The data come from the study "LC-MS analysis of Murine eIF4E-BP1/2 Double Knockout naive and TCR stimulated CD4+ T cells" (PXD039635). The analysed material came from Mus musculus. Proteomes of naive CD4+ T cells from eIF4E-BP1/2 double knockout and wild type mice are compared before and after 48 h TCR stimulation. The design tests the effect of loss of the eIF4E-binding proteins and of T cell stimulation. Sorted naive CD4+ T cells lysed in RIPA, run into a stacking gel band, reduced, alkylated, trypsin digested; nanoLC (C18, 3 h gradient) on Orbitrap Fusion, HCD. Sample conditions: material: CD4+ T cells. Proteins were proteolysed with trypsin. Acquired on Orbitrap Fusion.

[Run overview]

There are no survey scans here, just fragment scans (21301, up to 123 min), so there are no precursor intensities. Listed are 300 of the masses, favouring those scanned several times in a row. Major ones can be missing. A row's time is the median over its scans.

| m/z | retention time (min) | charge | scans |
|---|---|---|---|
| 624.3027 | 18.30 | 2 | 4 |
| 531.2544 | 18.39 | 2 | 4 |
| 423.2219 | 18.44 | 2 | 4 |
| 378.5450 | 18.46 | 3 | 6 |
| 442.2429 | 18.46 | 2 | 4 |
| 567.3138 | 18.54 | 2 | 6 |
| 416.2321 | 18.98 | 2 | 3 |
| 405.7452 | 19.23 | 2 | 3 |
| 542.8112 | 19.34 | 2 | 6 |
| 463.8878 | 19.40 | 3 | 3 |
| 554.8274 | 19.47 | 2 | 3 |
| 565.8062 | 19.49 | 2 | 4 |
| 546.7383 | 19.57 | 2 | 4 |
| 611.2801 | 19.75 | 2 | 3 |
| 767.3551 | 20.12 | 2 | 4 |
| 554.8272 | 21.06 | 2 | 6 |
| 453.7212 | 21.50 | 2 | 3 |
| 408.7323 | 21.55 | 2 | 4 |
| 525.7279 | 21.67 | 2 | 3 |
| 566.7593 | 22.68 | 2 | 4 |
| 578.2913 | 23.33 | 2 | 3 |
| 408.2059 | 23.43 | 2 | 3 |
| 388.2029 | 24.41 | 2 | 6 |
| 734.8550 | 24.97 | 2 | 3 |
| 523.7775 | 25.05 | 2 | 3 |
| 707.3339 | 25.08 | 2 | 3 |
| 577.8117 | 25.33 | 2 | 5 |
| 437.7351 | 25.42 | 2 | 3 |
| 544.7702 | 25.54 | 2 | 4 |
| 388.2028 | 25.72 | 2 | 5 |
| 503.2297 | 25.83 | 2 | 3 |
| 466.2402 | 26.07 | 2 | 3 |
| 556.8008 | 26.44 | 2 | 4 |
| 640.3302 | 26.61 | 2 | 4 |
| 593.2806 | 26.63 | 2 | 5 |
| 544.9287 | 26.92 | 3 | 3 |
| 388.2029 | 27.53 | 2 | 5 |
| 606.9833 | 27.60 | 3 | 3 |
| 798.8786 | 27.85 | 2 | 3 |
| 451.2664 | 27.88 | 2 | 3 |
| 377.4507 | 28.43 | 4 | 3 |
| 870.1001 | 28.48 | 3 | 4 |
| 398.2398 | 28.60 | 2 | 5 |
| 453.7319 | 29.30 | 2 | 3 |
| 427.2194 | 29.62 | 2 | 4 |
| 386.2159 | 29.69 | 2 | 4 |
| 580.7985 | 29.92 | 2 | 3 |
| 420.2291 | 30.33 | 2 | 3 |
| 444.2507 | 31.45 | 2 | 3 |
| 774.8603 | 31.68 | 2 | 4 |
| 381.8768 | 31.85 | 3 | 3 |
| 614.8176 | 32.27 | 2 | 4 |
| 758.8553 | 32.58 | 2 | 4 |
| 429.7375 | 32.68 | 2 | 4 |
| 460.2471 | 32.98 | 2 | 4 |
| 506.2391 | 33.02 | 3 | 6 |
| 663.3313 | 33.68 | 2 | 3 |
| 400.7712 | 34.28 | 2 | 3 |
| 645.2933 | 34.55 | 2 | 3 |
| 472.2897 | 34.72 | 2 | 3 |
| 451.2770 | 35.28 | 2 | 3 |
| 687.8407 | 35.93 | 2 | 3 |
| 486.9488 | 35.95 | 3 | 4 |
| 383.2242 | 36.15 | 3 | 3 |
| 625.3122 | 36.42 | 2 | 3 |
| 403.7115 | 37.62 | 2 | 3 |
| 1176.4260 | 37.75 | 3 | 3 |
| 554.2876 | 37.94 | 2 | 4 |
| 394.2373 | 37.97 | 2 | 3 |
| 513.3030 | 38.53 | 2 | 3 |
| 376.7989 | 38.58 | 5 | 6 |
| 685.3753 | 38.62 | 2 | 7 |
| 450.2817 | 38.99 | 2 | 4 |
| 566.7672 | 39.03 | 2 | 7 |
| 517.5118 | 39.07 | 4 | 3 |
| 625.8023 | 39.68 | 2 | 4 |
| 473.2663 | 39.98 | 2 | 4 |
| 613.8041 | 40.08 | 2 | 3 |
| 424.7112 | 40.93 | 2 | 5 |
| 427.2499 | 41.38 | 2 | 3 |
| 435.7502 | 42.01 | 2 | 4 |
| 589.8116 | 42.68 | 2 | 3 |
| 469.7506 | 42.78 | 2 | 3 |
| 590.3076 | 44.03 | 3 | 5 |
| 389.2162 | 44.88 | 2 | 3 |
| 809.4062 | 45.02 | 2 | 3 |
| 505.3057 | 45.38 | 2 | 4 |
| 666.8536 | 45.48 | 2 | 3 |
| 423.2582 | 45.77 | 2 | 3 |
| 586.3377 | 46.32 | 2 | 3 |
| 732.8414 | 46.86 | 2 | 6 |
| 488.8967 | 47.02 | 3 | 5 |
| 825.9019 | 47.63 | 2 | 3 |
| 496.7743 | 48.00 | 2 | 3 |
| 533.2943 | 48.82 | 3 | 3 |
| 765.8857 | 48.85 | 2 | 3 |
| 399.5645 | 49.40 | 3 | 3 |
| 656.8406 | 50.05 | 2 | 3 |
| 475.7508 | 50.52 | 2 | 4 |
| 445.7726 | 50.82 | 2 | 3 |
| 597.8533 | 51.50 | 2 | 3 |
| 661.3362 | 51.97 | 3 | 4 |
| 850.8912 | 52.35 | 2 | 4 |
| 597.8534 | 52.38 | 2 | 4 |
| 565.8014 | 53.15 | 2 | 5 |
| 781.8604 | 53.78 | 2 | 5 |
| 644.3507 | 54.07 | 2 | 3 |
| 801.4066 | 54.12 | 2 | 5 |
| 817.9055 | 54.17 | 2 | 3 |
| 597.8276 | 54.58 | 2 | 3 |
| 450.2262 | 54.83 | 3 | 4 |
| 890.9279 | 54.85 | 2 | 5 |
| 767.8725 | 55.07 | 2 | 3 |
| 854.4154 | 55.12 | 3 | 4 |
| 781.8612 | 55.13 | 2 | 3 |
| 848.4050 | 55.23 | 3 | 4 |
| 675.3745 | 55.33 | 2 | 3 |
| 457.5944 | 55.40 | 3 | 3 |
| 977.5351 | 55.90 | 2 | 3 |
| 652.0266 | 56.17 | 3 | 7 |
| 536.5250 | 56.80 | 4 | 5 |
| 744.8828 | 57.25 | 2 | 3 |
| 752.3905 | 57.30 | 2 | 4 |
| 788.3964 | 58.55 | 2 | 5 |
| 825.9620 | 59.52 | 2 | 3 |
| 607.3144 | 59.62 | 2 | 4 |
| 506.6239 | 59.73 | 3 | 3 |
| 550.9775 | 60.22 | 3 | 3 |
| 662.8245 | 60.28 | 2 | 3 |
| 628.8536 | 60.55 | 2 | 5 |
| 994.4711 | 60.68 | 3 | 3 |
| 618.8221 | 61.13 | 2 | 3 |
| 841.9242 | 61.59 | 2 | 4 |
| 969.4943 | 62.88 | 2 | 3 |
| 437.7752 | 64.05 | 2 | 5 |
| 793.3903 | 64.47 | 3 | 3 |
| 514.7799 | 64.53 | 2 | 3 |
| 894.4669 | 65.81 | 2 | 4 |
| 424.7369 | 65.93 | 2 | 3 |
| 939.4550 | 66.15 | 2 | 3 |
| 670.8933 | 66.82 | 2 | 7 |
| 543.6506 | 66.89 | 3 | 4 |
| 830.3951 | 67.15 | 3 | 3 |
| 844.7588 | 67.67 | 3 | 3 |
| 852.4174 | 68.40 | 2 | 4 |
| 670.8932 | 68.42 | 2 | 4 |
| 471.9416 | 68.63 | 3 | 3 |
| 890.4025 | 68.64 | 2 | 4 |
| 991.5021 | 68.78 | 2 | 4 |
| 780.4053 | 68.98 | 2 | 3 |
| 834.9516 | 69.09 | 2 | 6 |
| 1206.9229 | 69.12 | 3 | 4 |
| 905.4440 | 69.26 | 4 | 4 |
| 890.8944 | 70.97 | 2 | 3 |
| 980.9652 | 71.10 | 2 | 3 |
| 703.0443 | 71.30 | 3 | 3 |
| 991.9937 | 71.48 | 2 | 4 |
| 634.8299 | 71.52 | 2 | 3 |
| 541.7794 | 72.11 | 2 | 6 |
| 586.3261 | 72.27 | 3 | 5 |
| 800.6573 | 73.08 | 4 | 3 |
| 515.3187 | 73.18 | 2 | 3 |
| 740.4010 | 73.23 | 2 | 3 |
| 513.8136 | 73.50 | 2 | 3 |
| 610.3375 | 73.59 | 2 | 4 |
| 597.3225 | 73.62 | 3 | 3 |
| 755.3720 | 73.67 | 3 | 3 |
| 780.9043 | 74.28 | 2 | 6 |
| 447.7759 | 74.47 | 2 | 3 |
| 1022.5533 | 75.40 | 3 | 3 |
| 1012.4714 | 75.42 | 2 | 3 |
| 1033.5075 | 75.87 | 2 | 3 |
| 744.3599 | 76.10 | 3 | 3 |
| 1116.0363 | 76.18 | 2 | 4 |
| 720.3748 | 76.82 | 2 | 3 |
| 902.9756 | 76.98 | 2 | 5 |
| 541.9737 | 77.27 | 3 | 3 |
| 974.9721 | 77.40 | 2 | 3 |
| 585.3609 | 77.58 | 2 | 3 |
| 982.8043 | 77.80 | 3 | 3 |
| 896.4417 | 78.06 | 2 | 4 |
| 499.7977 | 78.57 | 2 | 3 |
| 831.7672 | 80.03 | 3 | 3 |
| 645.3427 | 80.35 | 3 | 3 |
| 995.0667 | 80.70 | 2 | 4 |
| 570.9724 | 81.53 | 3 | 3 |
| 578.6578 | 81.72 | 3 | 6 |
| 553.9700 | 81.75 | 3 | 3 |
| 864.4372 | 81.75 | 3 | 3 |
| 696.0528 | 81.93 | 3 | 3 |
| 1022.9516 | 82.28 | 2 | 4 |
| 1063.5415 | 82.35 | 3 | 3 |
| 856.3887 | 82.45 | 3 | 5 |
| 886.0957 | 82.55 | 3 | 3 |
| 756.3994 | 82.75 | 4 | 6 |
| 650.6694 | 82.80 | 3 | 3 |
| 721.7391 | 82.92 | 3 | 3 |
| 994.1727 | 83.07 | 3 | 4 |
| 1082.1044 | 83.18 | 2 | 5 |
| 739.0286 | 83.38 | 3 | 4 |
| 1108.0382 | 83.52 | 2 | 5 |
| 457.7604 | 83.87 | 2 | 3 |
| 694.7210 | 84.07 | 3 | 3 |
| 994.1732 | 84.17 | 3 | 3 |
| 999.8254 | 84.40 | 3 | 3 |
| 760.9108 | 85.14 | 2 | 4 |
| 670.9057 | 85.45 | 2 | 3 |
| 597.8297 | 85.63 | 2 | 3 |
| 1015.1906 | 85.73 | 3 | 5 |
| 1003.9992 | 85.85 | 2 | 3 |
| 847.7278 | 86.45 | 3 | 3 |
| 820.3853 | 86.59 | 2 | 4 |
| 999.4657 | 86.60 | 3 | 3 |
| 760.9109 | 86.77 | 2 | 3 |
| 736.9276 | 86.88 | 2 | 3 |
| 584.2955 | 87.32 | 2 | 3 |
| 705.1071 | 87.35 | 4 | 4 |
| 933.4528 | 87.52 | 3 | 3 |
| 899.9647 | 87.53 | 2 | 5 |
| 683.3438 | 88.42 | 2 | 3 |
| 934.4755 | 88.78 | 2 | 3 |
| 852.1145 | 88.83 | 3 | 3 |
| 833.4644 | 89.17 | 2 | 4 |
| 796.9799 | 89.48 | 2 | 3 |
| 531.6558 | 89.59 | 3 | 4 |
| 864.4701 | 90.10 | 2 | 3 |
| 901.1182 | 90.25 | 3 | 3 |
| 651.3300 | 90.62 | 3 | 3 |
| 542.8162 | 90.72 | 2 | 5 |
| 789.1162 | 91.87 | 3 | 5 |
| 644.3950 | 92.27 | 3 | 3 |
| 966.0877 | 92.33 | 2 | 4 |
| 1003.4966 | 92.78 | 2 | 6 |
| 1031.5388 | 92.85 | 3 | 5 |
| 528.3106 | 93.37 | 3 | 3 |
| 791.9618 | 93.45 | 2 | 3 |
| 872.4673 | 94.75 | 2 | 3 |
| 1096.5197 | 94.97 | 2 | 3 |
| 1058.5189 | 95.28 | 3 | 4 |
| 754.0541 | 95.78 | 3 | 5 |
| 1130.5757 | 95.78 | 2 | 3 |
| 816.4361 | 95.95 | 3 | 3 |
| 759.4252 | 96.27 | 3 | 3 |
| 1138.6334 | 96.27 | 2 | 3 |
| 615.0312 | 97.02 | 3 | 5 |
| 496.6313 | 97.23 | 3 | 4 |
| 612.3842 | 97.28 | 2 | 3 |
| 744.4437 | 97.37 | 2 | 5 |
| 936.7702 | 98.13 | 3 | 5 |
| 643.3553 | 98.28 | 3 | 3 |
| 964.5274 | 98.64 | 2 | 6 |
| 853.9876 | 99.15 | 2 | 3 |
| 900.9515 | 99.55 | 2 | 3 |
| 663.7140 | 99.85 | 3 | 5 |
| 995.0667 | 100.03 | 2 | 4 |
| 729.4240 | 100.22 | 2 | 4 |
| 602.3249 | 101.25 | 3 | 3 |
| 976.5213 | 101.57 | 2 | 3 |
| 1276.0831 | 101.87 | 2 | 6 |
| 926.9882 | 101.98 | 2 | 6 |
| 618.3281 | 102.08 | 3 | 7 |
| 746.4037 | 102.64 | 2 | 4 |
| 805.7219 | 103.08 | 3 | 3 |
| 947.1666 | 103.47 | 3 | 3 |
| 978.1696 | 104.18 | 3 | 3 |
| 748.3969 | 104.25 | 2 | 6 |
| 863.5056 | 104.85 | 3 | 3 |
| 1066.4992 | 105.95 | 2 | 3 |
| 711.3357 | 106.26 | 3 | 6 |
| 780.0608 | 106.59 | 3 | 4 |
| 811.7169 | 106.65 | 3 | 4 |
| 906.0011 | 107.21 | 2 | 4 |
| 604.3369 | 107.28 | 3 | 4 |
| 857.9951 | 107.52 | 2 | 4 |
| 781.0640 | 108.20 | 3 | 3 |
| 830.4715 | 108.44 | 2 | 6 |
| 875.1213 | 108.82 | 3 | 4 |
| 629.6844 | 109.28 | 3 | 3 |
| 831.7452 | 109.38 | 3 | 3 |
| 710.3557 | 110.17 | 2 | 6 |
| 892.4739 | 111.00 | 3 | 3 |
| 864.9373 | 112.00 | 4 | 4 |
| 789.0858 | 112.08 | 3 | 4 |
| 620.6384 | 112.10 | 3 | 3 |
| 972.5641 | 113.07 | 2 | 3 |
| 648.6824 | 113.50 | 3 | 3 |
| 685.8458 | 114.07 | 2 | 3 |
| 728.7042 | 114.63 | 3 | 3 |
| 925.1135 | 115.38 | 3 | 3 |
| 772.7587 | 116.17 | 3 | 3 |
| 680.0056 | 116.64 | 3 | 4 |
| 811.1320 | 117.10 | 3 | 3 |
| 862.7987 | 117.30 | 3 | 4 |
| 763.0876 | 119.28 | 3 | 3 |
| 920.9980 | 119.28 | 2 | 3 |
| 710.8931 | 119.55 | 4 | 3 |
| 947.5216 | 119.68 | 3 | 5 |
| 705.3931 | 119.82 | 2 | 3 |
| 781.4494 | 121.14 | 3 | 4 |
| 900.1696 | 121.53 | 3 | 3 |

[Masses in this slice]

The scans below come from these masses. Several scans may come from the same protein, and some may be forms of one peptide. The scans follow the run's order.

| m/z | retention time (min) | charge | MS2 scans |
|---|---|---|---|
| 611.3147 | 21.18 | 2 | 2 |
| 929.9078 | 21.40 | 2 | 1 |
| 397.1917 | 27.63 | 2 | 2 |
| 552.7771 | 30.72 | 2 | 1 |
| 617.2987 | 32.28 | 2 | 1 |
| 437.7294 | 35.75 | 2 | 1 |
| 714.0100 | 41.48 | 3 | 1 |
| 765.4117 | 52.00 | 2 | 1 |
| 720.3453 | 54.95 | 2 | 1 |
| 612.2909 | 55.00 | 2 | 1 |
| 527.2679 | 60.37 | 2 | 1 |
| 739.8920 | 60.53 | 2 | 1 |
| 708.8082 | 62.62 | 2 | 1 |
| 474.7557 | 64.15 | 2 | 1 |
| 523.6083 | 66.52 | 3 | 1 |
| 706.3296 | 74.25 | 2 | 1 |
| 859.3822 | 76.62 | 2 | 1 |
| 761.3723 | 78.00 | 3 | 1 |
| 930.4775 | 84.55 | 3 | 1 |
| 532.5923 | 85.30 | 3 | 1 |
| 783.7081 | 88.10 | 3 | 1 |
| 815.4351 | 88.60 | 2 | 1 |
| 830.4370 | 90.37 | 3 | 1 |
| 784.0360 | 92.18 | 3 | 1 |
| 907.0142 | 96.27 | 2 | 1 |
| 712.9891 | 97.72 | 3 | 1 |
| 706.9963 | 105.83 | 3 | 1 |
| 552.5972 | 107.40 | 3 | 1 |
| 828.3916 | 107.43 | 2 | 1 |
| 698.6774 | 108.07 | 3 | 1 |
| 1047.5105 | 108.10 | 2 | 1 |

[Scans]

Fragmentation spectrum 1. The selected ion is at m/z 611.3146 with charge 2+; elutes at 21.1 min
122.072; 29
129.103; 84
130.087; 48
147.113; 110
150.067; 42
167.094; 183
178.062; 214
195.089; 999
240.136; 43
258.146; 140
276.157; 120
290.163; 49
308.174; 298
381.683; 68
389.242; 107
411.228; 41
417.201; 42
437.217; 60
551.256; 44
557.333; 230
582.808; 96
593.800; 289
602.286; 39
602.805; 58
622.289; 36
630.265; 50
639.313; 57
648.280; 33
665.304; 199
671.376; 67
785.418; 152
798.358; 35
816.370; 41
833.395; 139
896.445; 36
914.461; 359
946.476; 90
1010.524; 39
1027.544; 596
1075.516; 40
Identified fragments: y1-H2O at 129.103, y1-NH3 at 130.087, y1 at 147.113, a2 at 167.094, b2 at 195.089, y2-H2O at 258.146, y2 at 276.157, b3-H2O at 290.163, b3 at 308.174, b7 2+ at 381.683, y3 at 389.242, internal-PALE at 411.228, b8 2+ at 417.201, b4 at 437.217, b5 at 551.256, y5 at 557.333, y10 2+ at 582.808, p-NH3 2+ at 602.805, b6-NH3 at 648.280, b6 at 665.304, y6 at 671.376, y7 at 785.418, b8-NH3 at 816.370, b8 at 833.395, y8-H2O at 896.445, y8 at 914.461, b9 at 946.476, y9-NH3 at 1010.524, y9 at 1027.544, b10 at 1075.516
Ranking: {"GHLENNPALEK": 0.99}
Protein: Large ribosomal subunit protein uL10 (Rplp0, P14869)

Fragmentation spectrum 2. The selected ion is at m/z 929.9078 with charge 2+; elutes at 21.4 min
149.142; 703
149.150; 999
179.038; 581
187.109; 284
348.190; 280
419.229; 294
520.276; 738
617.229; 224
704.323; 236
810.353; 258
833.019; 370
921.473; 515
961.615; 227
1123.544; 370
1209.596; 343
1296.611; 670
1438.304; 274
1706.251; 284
Identified fragments: b2 at 187.109, y4 at 348.190, y5 at 419.229, y6 at 520.276, y15-NH3 2+ at 704.323, y10 at 921.473, y14 at 1296.611
Ranking: {"SVC(+58.01)SQSSSNSSQVTAGSGK": 0.90}
Protein: CDKN2A-interacting protein (Cdkn2aip, Q8BI72)

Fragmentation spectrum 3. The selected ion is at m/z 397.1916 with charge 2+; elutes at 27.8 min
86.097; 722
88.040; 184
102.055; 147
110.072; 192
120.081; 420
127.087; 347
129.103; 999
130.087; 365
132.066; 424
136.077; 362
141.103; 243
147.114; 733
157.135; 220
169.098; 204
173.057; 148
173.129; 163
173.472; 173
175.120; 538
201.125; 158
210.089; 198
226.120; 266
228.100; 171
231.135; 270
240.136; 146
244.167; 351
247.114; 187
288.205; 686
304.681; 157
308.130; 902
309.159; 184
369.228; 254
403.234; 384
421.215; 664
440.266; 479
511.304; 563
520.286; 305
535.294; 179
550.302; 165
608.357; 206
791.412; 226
Identified fragments: imm. L/I at 86.097, a1 at 88.040, y1-H2O at 129.103, y1-NH3 at 130.087, y1 at 147.114, b2 at 173.057, y2 at 308.130, y3 at 421.215, y4 at 520.286
Ranking: {"DGTVLC(+58.01)K": 0.99}
Protein: Transgelin-2 (Tagln2, Q9WVA4) (or a close relative)

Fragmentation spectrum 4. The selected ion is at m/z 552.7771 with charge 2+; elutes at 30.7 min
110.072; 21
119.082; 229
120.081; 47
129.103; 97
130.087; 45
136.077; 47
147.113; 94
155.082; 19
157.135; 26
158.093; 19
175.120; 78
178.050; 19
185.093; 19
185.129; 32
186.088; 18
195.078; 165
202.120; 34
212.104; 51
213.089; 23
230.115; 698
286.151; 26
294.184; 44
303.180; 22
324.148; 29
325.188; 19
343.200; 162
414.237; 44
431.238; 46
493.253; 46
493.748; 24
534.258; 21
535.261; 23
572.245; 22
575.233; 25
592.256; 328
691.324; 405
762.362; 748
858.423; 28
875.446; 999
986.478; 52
Identified fragments: internal-LA-CO at 157.135, y1-NH3 at 158.093, y1 at 175.120, internal-LA at 185.129, a2 at 202.120, b2-H2O at 212.104, b2-NH3 at 213.089, b2 at 230.115, y2-NH3 at 286.151, y2 at 303.180, b3-H2O at 325.188, b3 at 343.200, b4 at 414.237, y3 at 431.238, y8-NH3 2+ at 493.748, y4-NH3 at 575.233, y4 at 592.256, y5 at 691.324, y6 at 762.362, y7-NH3 at 858.423, y7 at 875.446, y8-NH3 at 986.478
Ranking: {"TQLAVC(+58.01)QQR": 0.99}
Protein: Peptidyl-prolyl cis-trans isomerase FKBP4 (Fkbp4, P30416)

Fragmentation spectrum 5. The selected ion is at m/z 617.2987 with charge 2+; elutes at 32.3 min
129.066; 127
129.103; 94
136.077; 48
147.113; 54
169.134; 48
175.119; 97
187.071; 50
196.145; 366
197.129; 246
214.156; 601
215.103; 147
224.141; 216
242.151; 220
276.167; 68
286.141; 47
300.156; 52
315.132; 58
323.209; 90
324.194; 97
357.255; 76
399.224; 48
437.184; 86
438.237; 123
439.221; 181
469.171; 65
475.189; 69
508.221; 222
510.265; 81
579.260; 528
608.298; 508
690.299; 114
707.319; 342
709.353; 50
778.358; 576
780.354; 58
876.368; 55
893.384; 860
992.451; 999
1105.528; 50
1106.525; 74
Identified fragments: y1 at 175.119, internal-DA at 187.071, a2 at 214.156, internal-VD at 215.103, b2-H2O at 224.141, b2 at 242.151, y2 at 276.167, internal-VDA at 286.141, internal-DAQ at 315.132, b3-H2O at 323.209, b3-NH3 at 324.194, internal-IVDA at 399.224, y3 at 437.184, b4-H2O at 438.237, b4-NH3 at 439.221, y4 at 508.221, b5-NH3 at 510.265, y5 at 579.260, p-H2O 2+ at 608.298, y6-NH3 at 690.299, y6 at 707.319, b7-NH3 at 709.353, y7 at 778.358, y8 at 893.384, y9 at 992.451, y10 at 1105.528
Ranking: {"QIVDAQAAC(+58.01)TR": 0.99}
Protein: Protein PML (Pml, Q60953)

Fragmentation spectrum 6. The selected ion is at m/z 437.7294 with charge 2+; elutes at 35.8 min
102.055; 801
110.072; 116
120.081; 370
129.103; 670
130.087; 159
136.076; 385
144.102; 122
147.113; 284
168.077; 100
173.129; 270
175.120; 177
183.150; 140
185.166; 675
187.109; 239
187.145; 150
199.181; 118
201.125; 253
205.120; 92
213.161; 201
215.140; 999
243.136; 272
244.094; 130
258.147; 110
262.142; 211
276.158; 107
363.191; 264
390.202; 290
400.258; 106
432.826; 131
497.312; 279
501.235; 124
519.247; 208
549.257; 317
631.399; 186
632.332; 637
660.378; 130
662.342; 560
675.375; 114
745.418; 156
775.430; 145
Identified fragments: a1 at 102.055, y1-H2O at 129.103, y1-NH3 at 130.087, y1 at 147.113, a2 at 215.140, b2 at 243.136, y2-H2O at 258.147, y2 at 276.158, y3 at 390.202, y4-H2O at 501.235, y4 at 519.247, y5 at 632.332, y6 at 745.418
Ranking: {"ELLENEK": 0.99}
Protein: Abnormal spindle-like microcephaly-associated protein homolog (Aspm, Q8CJ27)

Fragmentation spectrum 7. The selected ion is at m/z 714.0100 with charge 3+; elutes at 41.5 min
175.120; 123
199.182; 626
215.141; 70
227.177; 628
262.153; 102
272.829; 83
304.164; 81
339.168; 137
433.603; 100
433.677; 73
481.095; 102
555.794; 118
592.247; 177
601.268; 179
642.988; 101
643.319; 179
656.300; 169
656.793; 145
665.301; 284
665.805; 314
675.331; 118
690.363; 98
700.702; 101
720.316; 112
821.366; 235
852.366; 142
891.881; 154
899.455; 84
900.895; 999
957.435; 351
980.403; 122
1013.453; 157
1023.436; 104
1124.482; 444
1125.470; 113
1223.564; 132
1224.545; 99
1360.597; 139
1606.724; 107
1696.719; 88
Identified fragments: y1 at 175.120, a2 at 199.182, b2 at 227.177, y2 at 304.164, y6 at 720.316, y7 at 821.366, y15 2+ at 852.366, y16-H2O 2+ at 891.881, y16 2+ at 900.895, y17 2+ at 957.435, y9 at 1023.436, y10 at 1124.482, y11 at 1223.564, y12 at 1360.597
Ranking: {"ILLPN(+0.98)NNHVTSDTGETEER": 0.35, "ILLPNN(+0.98)NHVTSDTGETEER": 0.35, "ILLPNNN(+0.98)HVTSDTGETEER": 0.30}
Localization is not certain.
Protein: Protein PML (Pml, Q60953)

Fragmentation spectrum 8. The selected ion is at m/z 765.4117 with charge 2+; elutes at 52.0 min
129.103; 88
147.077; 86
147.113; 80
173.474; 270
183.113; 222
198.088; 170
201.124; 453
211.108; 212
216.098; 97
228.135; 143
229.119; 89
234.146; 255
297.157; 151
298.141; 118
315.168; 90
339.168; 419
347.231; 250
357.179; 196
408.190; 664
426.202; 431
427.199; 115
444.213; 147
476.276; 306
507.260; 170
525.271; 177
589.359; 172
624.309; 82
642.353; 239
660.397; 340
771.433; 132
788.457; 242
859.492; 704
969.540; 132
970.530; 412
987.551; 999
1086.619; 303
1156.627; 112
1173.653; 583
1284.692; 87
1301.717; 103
Identified fragments: y1-H2O at 129.103, y1 at 147.113, internal-QS-H2O at 198.088, a2 at 201.124, b2-H2O at 211.108, internal-QS at 216.098, internal-VQ at 228.135, b2 at 229.119, y2 at 234.146, internal-VQS-H2O at 297.157, internal-VQS at 315.168, b3-H2O at 339.168, y3 at 347.231, b3 at 357.179, b4-H2O at 426.202, b4 at 444.213, y4 at 476.276, b5-H2O at 525.271, y5 at 589.359, y12-H2O 2+ at 642.353, y6 at 660.397, y7-NH3 at 771.433, y7 at 788.457, y8 at 859.492, y9-H2O at 969.540, y9-NH3 at 970.530, y9 at 987.551, y10 at 1086.619, y11-NH3 at 1156.627, y11 at 1173.653, y12-NH3 at 1284.692, y12 at 1301.717
Ranking: {"EVQSVQAQALELSK": 0.99}
Protein: Protein PML (Pml, Q60953)

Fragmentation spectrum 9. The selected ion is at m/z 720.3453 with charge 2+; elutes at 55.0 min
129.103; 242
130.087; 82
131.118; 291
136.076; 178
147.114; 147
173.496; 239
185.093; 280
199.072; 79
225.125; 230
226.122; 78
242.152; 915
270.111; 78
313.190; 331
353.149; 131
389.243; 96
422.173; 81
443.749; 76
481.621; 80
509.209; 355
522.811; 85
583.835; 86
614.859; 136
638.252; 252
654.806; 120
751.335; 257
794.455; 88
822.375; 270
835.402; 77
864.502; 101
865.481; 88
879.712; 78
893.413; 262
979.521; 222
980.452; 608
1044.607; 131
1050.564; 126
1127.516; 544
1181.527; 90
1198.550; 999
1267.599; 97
Identified fragments: y1-H2O at 129.103, y1-NH3 at 130.087, y1 at 147.114, b2-NH3 at 225.125, b2 at 242.152, b3 at 313.190, y3 at 422.173, y4 at 509.209, y5 at 638.252, y12-H2O 2+ at 654.806, y6 at 751.335, y7 at 822.375, y8 at 893.413, y9 at 980.452, y10 at 1127.516, y11-NH3 at 1181.527, y11 at 1198.550
Ranking: {"LQAFSAAIESC(+58.01)NK": 0.99}
Protein: Peptidyl-prolyl cis-trans isomerase FKBP4 (Fkbp4, P30416)

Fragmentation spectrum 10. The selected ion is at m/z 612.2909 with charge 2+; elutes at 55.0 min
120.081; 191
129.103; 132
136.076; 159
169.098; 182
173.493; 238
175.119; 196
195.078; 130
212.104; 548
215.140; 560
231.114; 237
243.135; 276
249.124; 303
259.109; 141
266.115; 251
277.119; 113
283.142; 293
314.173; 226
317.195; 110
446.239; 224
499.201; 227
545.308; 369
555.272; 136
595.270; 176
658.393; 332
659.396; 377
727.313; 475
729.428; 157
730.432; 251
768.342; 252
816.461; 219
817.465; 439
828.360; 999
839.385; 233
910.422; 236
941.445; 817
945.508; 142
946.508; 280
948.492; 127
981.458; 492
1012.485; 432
Identified fragments: imm. Y at 136.076, internal-PA at 169.098, y1 at 175.119, b2-NH3 at 195.078, b2 at 212.104, internal-LT at 215.140, b3-NH3 at 266.115, b3 at 283.142, y3 at 499.201, y9 2+ at 555.272, b6-NH3 at 595.270, y5 at 727.313, y6 at 828.360, y7 at 941.445, y8 at 1012.485
Ranking: {"NPALTDIYC(+58.01)R": 0.99}
Protein: Protein PML (Pml, Q60953)
Further peaks fit a co-eluting peptide: EFESAIVEAAR (2+, m/z 611.31): b2 at 277.119, y3 at 317.195, y4 at 446.239, y5 at 545.308, y6 at 658.393, y7 at 729.428, y8 at 816.461, y9 at 945.508

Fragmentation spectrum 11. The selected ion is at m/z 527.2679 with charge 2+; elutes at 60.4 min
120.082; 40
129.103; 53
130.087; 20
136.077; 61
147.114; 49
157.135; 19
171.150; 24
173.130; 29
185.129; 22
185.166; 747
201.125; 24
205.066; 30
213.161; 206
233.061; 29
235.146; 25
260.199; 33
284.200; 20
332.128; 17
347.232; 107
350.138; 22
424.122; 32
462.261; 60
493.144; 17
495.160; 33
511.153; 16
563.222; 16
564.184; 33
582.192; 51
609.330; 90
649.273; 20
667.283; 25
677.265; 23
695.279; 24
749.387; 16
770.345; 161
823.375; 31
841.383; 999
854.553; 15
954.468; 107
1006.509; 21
Identified fragments: imm. F at 120.082, y1-H2O at 129.103, y1-NH3 at 130.087, y1 at 147.114, internal-IA-CO at 157.135, internal-SL-CO at 173.130, internal-IA at 185.129, a2 at 185.166, internal-SL at 201.125, internal-AC(+58.01)-CO at 205.066, b2 at 213.161, internal-AC(+58.01) at 233.061, y2 at 260.199, b3 at 284.200, internal-FDS-H2O at 332.128, y3 at 347.232, internal-FDS at 350.138, internal-C(+58.01)FD at 424.122, y4 at 462.261, internal-AC(+58.01)FD at 495.160, internal-C(+58.01)FDS at 511.153, y5 at 609.330, y6 at 770.345, y7-H2O at 823.375, y7 at 841.383, y8 at 954.468
Ranking: {"VIAC(+58.01)FDSLK": 0.99}
Protein: Muscleblind-like protein 1 (Mbnl1, Q9JKP5) (or a close relative)

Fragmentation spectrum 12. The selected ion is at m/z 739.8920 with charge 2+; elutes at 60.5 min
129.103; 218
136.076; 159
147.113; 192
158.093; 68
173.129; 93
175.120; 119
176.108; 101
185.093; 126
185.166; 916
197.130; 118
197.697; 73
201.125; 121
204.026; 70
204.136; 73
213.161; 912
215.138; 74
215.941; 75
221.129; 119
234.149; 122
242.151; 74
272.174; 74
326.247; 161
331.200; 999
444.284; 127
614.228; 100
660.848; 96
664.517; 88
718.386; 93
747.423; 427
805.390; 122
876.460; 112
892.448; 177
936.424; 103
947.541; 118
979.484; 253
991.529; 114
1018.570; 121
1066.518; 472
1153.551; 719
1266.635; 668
Identified fragments: y1-H2O at 129.103, y1 at 147.113, internal-LS-CO at 173.129, internal-PS at 185.093, a2 at 185.166, internal-LS at 201.125, b2 at 213.161, y2 at 234.149, b3 at 326.247, y3 at 331.200, y4 at 444.284, y6 at 718.386, y8 at 892.448, y9 at 979.484, y10 at 1066.518, y11 at 1153.551, y12 at 1266.635
Ranking: {"VILSSSSSC(+58.01)LLPSK": 0.99}
Protein: Lambda-crystallin homolog (Cryl1, Q99KP3)

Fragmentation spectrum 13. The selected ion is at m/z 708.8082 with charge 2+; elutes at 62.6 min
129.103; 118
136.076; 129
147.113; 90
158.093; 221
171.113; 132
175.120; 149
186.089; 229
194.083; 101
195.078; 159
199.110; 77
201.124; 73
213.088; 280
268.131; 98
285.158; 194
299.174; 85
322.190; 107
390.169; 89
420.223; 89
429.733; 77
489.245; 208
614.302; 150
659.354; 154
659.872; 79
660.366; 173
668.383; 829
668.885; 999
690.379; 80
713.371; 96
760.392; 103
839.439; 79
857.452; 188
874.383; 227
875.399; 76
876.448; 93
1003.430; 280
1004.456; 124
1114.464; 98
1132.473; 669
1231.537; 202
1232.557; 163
Identified fragments: imm. Y at 136.076, a2 at 158.093, y1 at 175.120, b2 at 186.089, b3-NH3 at 268.131, b3 at 285.158, y2 at 322.190, y4 at 614.302, y5 at 713.371, y6 at 874.383, y7 at 1003.430, y8-H2O at 1114.464, y8 at 1132.473, y9 at 1231.537
Ranking: {"NAVEEC(+58.01)VYEFR": 0.99}
Protein: Heat shock protein 105 kDa (Hsph1, Q61699)

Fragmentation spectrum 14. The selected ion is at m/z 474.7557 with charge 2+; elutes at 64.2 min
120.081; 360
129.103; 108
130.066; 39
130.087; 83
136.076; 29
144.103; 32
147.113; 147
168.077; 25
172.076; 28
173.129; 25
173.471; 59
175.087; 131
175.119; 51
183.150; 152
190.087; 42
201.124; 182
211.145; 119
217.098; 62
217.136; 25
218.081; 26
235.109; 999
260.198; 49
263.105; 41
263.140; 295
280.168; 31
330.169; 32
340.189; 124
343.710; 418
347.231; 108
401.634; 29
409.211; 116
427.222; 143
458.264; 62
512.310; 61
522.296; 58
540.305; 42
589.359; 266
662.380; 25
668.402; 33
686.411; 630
Identified fragments: imm. F at 120.081, y1-H2O at 129.103, y1-NH3 at 130.087, y1 at 147.113, internal-SI-CO at 173.129, internal-PL-CO at 183.150, internal-SI at 201.124, internal-PL at 211.145, a2 at 235.109, y2 at 260.198, b2 at 263.105, internal-LES at 330.169, internal-PLE at 340.189, y6 2+ at 343.710, y3 at 347.231, internal-PLES at 427.222, y4-H2O at 458.264, internal-PLESI at 540.305, y5 at 589.359, y6-H2O at 668.402, y6 at 686.411
Ranking: {"DFPLESIK": 0.99}
Protein: Pinin (Pnn, O35691)

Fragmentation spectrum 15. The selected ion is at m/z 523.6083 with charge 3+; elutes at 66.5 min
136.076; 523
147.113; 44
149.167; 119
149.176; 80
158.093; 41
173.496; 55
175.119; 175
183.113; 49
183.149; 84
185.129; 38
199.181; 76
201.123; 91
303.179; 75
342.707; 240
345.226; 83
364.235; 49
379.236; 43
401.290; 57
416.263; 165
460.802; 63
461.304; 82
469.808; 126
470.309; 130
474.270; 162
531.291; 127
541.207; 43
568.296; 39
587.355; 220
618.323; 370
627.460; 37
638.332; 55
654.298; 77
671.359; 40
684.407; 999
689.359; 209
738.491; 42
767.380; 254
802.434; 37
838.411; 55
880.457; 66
Identified fragments: y1-NH3 at 158.093, y1 at 175.119, a2 at 199.181, y2 at 303.179, b3 at 364.235, y3 at 416.263, y4 at 531.291, internal-HC(+58.01)LE at 541.207, y5 at 618.323, b5 at 638.332, y6 at 689.359, b6 at 767.380, b7 at 880.457
Ranking: {"ILHC(+58.01)LELASDIQR": 0.99}
Protein: Biliverdin reductase A (Blvra, Q9CY64)

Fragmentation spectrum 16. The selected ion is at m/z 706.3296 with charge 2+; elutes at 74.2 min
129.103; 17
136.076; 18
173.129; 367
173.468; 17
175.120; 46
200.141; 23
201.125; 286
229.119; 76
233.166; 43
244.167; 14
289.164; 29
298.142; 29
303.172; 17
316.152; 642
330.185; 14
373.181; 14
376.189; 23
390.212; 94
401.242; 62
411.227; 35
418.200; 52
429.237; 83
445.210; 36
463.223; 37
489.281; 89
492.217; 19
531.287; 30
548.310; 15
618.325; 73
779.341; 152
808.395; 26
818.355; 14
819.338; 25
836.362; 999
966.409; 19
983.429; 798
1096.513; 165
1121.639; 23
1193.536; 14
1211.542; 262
Identified fragments: a2 at 173.129, y1 at 175.120, b2 at 201.125, internal-LD at 229.119, y2 at 289.164, b3-H2O at 298.142, b3 at 316.152, y3-NH3 at 373.181, internal-DLF at 376.189, y3 at 390.212, a4 at 401.242, b4-H2O at 411.227, b4 at 429.237, y4 at 489.281, y8 2+ at 492.217, y5 at 618.325, y6 at 779.341, y7-H2O at 818.355, y7-NH3 at 819.338, y7 at 836.362, y8-NH3 at 966.409, y8 at 983.429, y9 at 1096.513, y10-H2O at 1193.536, y10 at 1211.542
Ranking: {"SLDLFGC(+58.01)EVTNR": 0.99}
Protein: Acidic leucine-rich nuclear phosphoprotein 32 family member B (Anp32b, Q9EST5)

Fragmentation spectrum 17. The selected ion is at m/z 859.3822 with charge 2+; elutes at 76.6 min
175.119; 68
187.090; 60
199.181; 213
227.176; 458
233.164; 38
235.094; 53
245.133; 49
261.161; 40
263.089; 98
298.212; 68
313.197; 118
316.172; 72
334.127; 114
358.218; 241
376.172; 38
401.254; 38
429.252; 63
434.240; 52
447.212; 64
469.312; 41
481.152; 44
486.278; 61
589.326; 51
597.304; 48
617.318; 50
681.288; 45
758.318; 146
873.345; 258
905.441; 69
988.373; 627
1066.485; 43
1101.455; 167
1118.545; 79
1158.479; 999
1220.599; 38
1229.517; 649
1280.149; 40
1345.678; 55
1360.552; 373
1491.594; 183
Identified fragments: y1 at 175.119, a2 at 199.181, b2 at 227.176, internal-MM-CO at 235.094, internal-LM at 245.133, internal-MM at 263.089, internal-MMA at 334.127, b3 at 358.218, internal-LMM at 376.172, y4 at 434.240, internal-LMMA at 447.212, a6 at 589.326, y5 at 597.304, b6 at 617.318, y6 at 758.318, y7 at 873.345, y8 at 988.373, y9 at 1101.455, y10 at 1158.479, y11 at 1229.517, y12 at 1360.552, y13 at 1491.594
Ranking: {"LLMMAGIDDC(+58.01)YTSAR": 0.99}
Protein: Small ribosomal subunit protein uS5 (Rps2, P25444)

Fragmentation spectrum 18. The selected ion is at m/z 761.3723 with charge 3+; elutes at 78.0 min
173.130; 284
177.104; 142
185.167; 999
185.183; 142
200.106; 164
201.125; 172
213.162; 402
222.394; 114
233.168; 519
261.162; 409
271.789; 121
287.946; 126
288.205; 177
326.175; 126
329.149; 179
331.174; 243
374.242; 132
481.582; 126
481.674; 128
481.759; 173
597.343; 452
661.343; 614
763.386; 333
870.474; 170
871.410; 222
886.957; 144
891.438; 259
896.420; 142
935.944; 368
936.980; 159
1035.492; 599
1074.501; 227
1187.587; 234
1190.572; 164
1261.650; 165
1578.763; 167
Identified fragments: a2 at 185.167, b2 at 213.162, y2 at 261.162, internal-AQE at 329.149, y3 at 374.242, y14 2+ at 871.410, y15 2+ at 935.944, y17 2+ at 1035.492, y9 at 1074.501, y10 at 1187.587, y13 at 1578.763
Ranking: {"LVAQEYYEVLDHC(+58.01)SSILNK": 0.90}
Protein: AH receptor-interacting protein (Aip, O08915)

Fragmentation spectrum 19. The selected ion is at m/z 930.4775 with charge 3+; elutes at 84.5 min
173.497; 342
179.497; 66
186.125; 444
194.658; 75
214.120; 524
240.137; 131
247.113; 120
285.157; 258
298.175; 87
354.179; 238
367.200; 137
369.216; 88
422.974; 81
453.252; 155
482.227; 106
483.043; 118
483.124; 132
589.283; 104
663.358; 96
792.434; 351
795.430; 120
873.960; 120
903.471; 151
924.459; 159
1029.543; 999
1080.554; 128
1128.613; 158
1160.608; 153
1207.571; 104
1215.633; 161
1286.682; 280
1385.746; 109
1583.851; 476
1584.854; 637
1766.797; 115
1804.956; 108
Identified fragments: a2 at 186.125, b2 at 214.120, b3 at 285.157, b4-H2O at 354.179, y3 at 367.200, internal-PTVA at 369.216, b5-H2O at 453.252, y4 at 482.227, y15 2+ at 792.434, y7 at 795.430, y16 2+ at 873.960, y9 at 1029.543, y10 at 1128.613, y11 at 1215.633, y12 at 1286.682, y13 at 1385.746, y15 at 1583.851, y15 iso1 at 1584.854
Ranking: {"NVASVC(+58.01)LQIGYPTVASVPHSIIN(+0.98)GYK": 0.90}
Protein: Large ribosomal subunit protein uL10 (Rplp0, P14869)

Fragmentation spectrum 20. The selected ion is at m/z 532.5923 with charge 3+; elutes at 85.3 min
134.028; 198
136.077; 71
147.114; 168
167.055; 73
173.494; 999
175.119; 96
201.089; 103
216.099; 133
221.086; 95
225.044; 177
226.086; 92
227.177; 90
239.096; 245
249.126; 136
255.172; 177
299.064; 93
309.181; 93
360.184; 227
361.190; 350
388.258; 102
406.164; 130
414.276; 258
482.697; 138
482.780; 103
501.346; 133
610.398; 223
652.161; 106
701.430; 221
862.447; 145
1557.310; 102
Identified fragments: y1 at 147.114, b2 at 216.099, y3 at 388.258, y4 at 501.346, y6 at 701.430, y7 at 862.447
Ranking: {"SQFEELC(+58.01)AELLQK": 0.99}
Protein: Heat shock protein 105 kDa (Hsph1, Q61699)

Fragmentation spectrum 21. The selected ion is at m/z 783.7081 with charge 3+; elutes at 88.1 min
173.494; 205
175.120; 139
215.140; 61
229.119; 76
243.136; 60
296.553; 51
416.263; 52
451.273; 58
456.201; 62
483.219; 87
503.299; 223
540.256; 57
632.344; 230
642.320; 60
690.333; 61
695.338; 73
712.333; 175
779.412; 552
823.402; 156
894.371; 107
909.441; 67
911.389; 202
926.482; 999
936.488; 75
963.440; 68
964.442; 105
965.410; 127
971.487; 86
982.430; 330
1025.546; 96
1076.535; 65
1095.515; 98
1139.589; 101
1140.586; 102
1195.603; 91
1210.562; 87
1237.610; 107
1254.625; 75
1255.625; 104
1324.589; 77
Identified fragments: y1 at 175.120, internal-LD at 229.119, y3 at 416.263, y4 at 503.299, y5 at 632.344, y6 at 779.412, b10-NH3 at 894.371, y7-NH3 at 909.441, b10 at 911.389, y7 at 926.482, b11-NH3 at 965.410, b11 at 982.430, y8 at 1025.546, b12 at 1095.515, y9 at 1139.589, y9 iso1 at 1140.586, b13 at 1210.562, y10-NH3 at 1237.610, y10 at 1254.625, y10 iso1 at 1255.625, b14 at 1324.589
Ranking: {"APGQADANGEALDNVFFESLQR": 0.99}
Protein: Protein PML (Pml, Q60953)

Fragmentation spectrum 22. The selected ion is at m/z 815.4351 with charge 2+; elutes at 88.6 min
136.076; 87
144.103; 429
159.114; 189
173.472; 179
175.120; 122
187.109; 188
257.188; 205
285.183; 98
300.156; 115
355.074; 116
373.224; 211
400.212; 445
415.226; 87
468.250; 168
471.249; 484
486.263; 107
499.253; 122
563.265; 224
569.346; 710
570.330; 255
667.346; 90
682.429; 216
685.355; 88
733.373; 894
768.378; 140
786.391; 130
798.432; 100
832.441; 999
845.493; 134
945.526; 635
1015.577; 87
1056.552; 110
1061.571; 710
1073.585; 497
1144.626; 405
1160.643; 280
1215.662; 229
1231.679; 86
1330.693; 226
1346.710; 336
Identified fragments: a2 at 159.114, y1 at 175.120, b2 at 187.109, internal-LDA at 300.156, b4 at 415.226, b5-H2O at 468.250, b5 at 486.263, y4 at 563.265, b7-H2O at 667.346, b7 at 685.355, y6 at 733.373, b8 at 798.432, y7 at 832.441, y8 at 945.526, y9-NH3 at 1056.552, y9 at 1073.585, y10 at 1144.626, y11 at 1215.662, y12 at 1330.693
Ranking: {"SVLDAAQIVGLNC(+58.01)LR": 0.99}
Protein: Heat shock protein 105 kDa (Hsph1, Q61699)

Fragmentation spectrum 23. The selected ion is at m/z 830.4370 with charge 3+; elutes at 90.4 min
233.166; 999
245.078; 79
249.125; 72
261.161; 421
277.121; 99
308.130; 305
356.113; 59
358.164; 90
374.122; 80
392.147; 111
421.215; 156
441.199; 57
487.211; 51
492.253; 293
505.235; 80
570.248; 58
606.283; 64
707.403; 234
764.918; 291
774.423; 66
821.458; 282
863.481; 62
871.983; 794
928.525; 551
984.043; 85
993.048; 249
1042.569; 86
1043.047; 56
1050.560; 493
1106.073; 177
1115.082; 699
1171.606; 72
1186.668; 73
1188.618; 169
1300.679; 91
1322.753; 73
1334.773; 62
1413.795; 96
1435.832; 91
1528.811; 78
Identified fragments: a2 at 233.166, internal-ED at 245.078, internal-FE-CO at 249.125, b2 at 261.161, internal-FE at 277.121, y2 at 308.130, internal-EDE-H2O at 356.113, internal-DEL at 358.164, internal-EDE at 374.122, internal-FED at 392.147, y3 at 421.215, y4 at 492.253, b4 at 505.235, y12 2+ at 707.403, y13 2+ at 764.918, y14 2+ at 821.458, y15 2+ at 871.983, y16 2+ at 928.525, y17-H2O 2+ at 984.043, y17 2+ at 993.048, y18 2+ at 1050.560, y19-H2O 2+ at 1106.073, y19 2+ at 1115.082, y10 at 1186.668, y20 2+ at 1188.618, y12 at 1413.795
Ranking: {"LFEDELTLDNLTRPQLVALC(+58.01)K": 0.99}
Protein: Mitochondrial proton/calcium exchanger protein (Letm1, Q9Z2I0)

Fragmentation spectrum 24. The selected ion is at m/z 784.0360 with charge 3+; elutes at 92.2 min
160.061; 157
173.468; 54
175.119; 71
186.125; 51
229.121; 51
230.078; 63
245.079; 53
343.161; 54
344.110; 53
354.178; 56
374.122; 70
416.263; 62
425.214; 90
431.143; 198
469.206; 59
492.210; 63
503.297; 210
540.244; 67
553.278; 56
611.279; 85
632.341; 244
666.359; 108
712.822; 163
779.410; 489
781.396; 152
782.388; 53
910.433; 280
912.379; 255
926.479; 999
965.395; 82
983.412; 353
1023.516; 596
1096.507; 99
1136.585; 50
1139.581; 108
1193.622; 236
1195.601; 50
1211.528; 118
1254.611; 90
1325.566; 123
Against scan 21, this peptide measures about 0.98 Da heavier. Recurring here: scan 21's y1, y3, y4, y5, y6, y7, y9 and y10. Shifted by that mass: scan 21's b10 to 912.379, b11 to 983.412, b12 to 1096.507, b13 to 1211.528, b14 to 1325.566.
Identified fragments: y1 at 175.119, internal-LD at 229.121, internal-DN at 230.078, internal-LDN at 343.161, b4 at 354.178, y3 at 416.263, b5 at 425.214, internal-PGQAD at 469.206, y4 at 503.297, b6 at 540.244, b7 at 611.279, y5 at 632.341, y6 at 779.410, b10 at 912.379, y7 at 926.479, b11-H2O at 965.395, b11 at 983.412, b12 at 1096.507, y9 at 1139.581, b13 at 1211.528, y10 at 1254.611, b14 at 1325.566
Ranking: {"APGQADAN(+0.98)GEALDNVFFESLQR": 0.95}
Protein: Protein PML (Pml, Q60953)

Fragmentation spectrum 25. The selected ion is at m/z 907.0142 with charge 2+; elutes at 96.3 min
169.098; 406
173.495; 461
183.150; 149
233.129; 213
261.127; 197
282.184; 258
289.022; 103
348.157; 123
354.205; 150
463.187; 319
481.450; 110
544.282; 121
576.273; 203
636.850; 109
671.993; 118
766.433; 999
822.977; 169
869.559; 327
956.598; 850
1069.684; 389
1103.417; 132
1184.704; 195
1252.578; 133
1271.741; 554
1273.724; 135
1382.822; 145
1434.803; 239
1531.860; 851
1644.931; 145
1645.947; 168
Identified fragments: b2 at 169.098, internal-PY-CO at 233.129, internal-PY at 261.127, b3 at 282.184, internal-PYS at 348.157, internal-PYSD at 463.187, internal-PYSDI at 576.273, y14 2+ at 766.433, y15 2+ at 822.977, y8 at 869.559, y9 at 956.598, y10 at 1069.684, y11 at 1184.704, y12 at 1271.741, y13 at 1434.803, y14 at 1531.860, y15 at 1644.931, y15 iso1 at 1645.947
Ranking: {"APLPYSDISGLNALLLR": 0.99}
Protein: GPI-anchor transamidase component PIGS (Pigs, Q6PD26)

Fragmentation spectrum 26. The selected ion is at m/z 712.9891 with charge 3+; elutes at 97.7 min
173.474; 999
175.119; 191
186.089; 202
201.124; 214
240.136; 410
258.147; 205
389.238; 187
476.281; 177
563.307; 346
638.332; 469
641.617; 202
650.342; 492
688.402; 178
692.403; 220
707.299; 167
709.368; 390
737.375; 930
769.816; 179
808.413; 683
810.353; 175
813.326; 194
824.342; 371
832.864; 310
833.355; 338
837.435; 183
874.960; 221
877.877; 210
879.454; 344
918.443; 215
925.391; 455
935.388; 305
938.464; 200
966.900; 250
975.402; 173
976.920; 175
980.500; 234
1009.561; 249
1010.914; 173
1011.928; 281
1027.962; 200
Identified fragments: y1 at 175.119, y6 at 638.332, y7 at 709.368, y8 at 837.435, b8 at 925.391, y9 at 938.464
Ranking: {"YAEDIFGEIC(+58.01)TQASAFASR": 0.90}
Protein: Actin-binding protein WASF2 (Wasf2, Q8BH43)

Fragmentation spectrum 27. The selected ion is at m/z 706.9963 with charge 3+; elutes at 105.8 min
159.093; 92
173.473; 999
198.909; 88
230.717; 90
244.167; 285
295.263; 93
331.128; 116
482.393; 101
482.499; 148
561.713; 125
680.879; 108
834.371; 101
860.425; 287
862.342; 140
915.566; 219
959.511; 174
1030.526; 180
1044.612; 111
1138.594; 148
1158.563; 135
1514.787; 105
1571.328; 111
Identified fragments: y2 at 244.167, b3 at 331.128, y8 at 860.425, b7 at 862.342, y9 at 959.511, y10 at 1030.526, y11 at 1158.563, y14 at 1514.787
Ranking: {"NSEIC(+58.01)QEVQAVC(+58.01)DALGVPK": 0.90}
Protein: Protein FAM98B (Fam98b, Q80VD1)

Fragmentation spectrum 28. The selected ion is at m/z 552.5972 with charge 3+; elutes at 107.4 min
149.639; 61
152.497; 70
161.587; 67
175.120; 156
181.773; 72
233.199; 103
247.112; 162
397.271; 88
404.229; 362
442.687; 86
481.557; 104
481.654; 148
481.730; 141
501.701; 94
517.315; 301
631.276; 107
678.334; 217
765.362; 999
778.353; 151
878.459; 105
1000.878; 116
Identified fragments: y1 at 175.120, a2 at 247.112, y3 at 404.229, y4 at 517.315, b5 at 631.276, y5 at 678.334, y6 at 765.362, b6 at 778.353, y7 at 878.459
Ranking: {"LC(+58.01)LQDFISC(+58.01)ITQR": 0.99}
Protein: Protein PML (Pml, Q60953)

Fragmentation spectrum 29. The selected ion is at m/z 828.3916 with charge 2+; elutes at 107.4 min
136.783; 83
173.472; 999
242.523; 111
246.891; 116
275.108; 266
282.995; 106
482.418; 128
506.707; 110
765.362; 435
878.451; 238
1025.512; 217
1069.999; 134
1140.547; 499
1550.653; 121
Identified fragments: b2 at 275.108, y6 at 765.362, y7 at 878.451, y8 at 1025.512, y9 at 1140.547
Ranking: {"LC(+58.01)LQDFISC(+58.01)ITQR": 0.90}
Protein: Protein PML (Pml, Q60953)

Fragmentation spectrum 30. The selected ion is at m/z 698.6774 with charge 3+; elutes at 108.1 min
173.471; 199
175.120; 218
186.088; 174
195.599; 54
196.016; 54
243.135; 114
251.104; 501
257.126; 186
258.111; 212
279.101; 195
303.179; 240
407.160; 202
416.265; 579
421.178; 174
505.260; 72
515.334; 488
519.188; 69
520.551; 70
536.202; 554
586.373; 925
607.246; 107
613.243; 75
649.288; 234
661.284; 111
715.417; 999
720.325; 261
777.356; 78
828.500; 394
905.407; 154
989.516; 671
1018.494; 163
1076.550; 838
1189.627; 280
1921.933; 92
Identified fragments: y1 at 175.120, internal-GQ at 186.088, internal-EI at 243.135, a2 at 251.104, internal-AGQ at 257.126, internal-QE at 258.111, b2 at 279.101, y2 at 303.179, b3 at 407.160, y3 at 416.265, internal-YQE at 421.178, y4 at 515.334, b4 at 536.202, y5 at 586.373, b5 at 649.288, y6 at 715.417, b6 at 720.325, b7 at 777.356, y7 at 828.500, b8 at 905.407, y8 at 989.516, b9 at 1018.494, y9 at 1076.550, y10 at 1189.627
Ranking: {"DYQEIAGQLSC(+58.01)LEAVLQR": 0.99}
Protein: Protein PML (Pml, Q60953)

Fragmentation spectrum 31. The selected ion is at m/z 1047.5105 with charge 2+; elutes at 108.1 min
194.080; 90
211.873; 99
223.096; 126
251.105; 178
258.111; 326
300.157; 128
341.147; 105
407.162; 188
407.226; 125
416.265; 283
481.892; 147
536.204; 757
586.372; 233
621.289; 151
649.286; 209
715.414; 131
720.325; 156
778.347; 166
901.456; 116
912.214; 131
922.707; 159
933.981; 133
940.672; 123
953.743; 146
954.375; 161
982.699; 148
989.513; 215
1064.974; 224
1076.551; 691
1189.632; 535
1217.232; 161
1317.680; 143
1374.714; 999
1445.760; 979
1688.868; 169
The same neutral mass as scan 30, at another charge and at about the same time. The peaks in common include that scan's b5, b6, y3, y5, y6, y8, y9 and y10.
Identified fragments: a2 at 251.105, internal-QE at 258.111, internal-EAV at 300.157, b3 at 407.162, y3 at 416.265, b4 at 536.204, y5 at 586.372, a5 at 621.289, b5 at 649.286, y6 at 715.414, b6 at 720.325, y8 at 989.513, y9 at 1076.551, y10 at 1189.632, y11 at 1317.680, y12 at 1374.714, y13 at 1445.760
Ranking: {"DYQEIAGQLSC(+58.01)LEAVLQR": 0.99}
Protein: Protein PML (Pml, Q60953)

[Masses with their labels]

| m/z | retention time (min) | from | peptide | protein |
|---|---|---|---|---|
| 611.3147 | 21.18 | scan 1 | GHLENNPALEK | Rplp0 |
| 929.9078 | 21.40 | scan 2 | SVC(+58.01)SQSSSNSSQVTAGSGK | Cdkn2aip |
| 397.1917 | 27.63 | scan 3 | DGTVLC(+58.01)K | Tagln2 (or a close relative) |
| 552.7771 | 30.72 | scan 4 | TQLAVC(+58.01)QQR | Fkbp4 |
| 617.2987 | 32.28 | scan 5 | QIVDAQAAC(+58.01)TR | Pml |
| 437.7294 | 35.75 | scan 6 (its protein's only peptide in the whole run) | ELLENEK | Aspm (rests on one peptide) |
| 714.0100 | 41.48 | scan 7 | ILLPN(+0.98)NNHVTSDTGETEER (site uncertain) | Pml |
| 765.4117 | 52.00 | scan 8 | EVQSVQAQALELSK | Pml |
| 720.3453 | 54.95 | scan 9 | LQAFSAAIESC(+58.01)NK | Fkbp4 |
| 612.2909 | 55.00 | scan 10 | NPALTDIYC(+58.01)R | Pml |
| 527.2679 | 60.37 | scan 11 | VIAC(+58.01)FDSLK | Mbnl1 (or a close relative) |
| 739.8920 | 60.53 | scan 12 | VILSSSSSC(+58.01)LLPSK | Cryl1 |
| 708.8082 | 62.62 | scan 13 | NAVEEC(+58.01)VYEFR | Hsph1 |
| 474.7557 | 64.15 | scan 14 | DFPLESIK | Pnn |
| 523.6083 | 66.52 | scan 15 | ILHC(+58.01)LELASDIQR | Blvra |
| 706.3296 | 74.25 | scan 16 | SLDLFGC(+58.01)EVTNR | Anp32b |
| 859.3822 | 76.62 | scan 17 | LLMMAGIDDC(+58.01)YTSAR | Rps2 |
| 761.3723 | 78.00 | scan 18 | LVAQEYYEVLDHC(+58.01)SSILNK | Aip |
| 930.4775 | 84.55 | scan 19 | NVASVC(+58.01)LQIGYPTVASVPHSIIN(+0.98)GYK | Rplp0 |
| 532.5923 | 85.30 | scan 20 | SQFEELC(+58.01)AELLQK | Hsph1 |
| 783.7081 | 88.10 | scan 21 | APGQADANGEALDNVFFESLQR | Pml |
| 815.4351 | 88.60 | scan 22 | SVLDAAQIVGLNC(+58.01)LR | Hsph1 |
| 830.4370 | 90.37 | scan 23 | LFEDELTLDNLTRPQLVALC(+58.01)K | Letm1 |
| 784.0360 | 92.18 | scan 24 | APGQADAN(+0.98)GEALDNVFFESLQR | Pml |
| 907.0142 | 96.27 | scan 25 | APLPYSDISGLNALLLR | Pigs |
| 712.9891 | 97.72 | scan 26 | YAEDIFGEIC(+58.01)TQASAFASR | Wasf2 |
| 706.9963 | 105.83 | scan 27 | NSEIC(+58.01)QEVQAVC(+58.01)DALGVPK | Fam98b |
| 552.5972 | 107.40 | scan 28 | LC(+58.01)LQDFISC(+58.01)ITQR | Pml |
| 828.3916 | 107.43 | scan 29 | LC(+58.01)LQDFISC(+58.01)ITQR | Pml |
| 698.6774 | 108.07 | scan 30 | DYQEIAGQLSC(+58.01)LEAVLQR | Pml |
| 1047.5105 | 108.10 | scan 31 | DYQEIAGQLSC(+58.01)LEAVLQR | Pml |

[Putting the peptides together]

- Scans 1 and 19: 2 peptides of Large ribosomal subunit protein uL10 (Rplp0, P14869). These scans cover residues 67-77 and 221-246 of its 317 residues.
- Scans 4 and 9: 2 peptides of Peptidyl-prolyl cis-trans isomerase FKBP4 (Fkbp4, P30416). These scans cover residues 332-344 and 391-399 of its 458 residues.
- Scans 5, 7, 8, 10, 21, 24, 28, 29, 30 and 31: 7 peptides of Protein PML (Pml, Q60953). These scans cover residues 98-119, 126-136, 200-209, 312-329, 385-397, 433-446 and 547-565 of its 885 residues.
- Scans 13, 20 and 22: 3 peptides of Heat shock protein 105 kDa (Hsph1, Q61699). These scans cover residues 155-169, 304-316 and 637-647 of its 858 residues.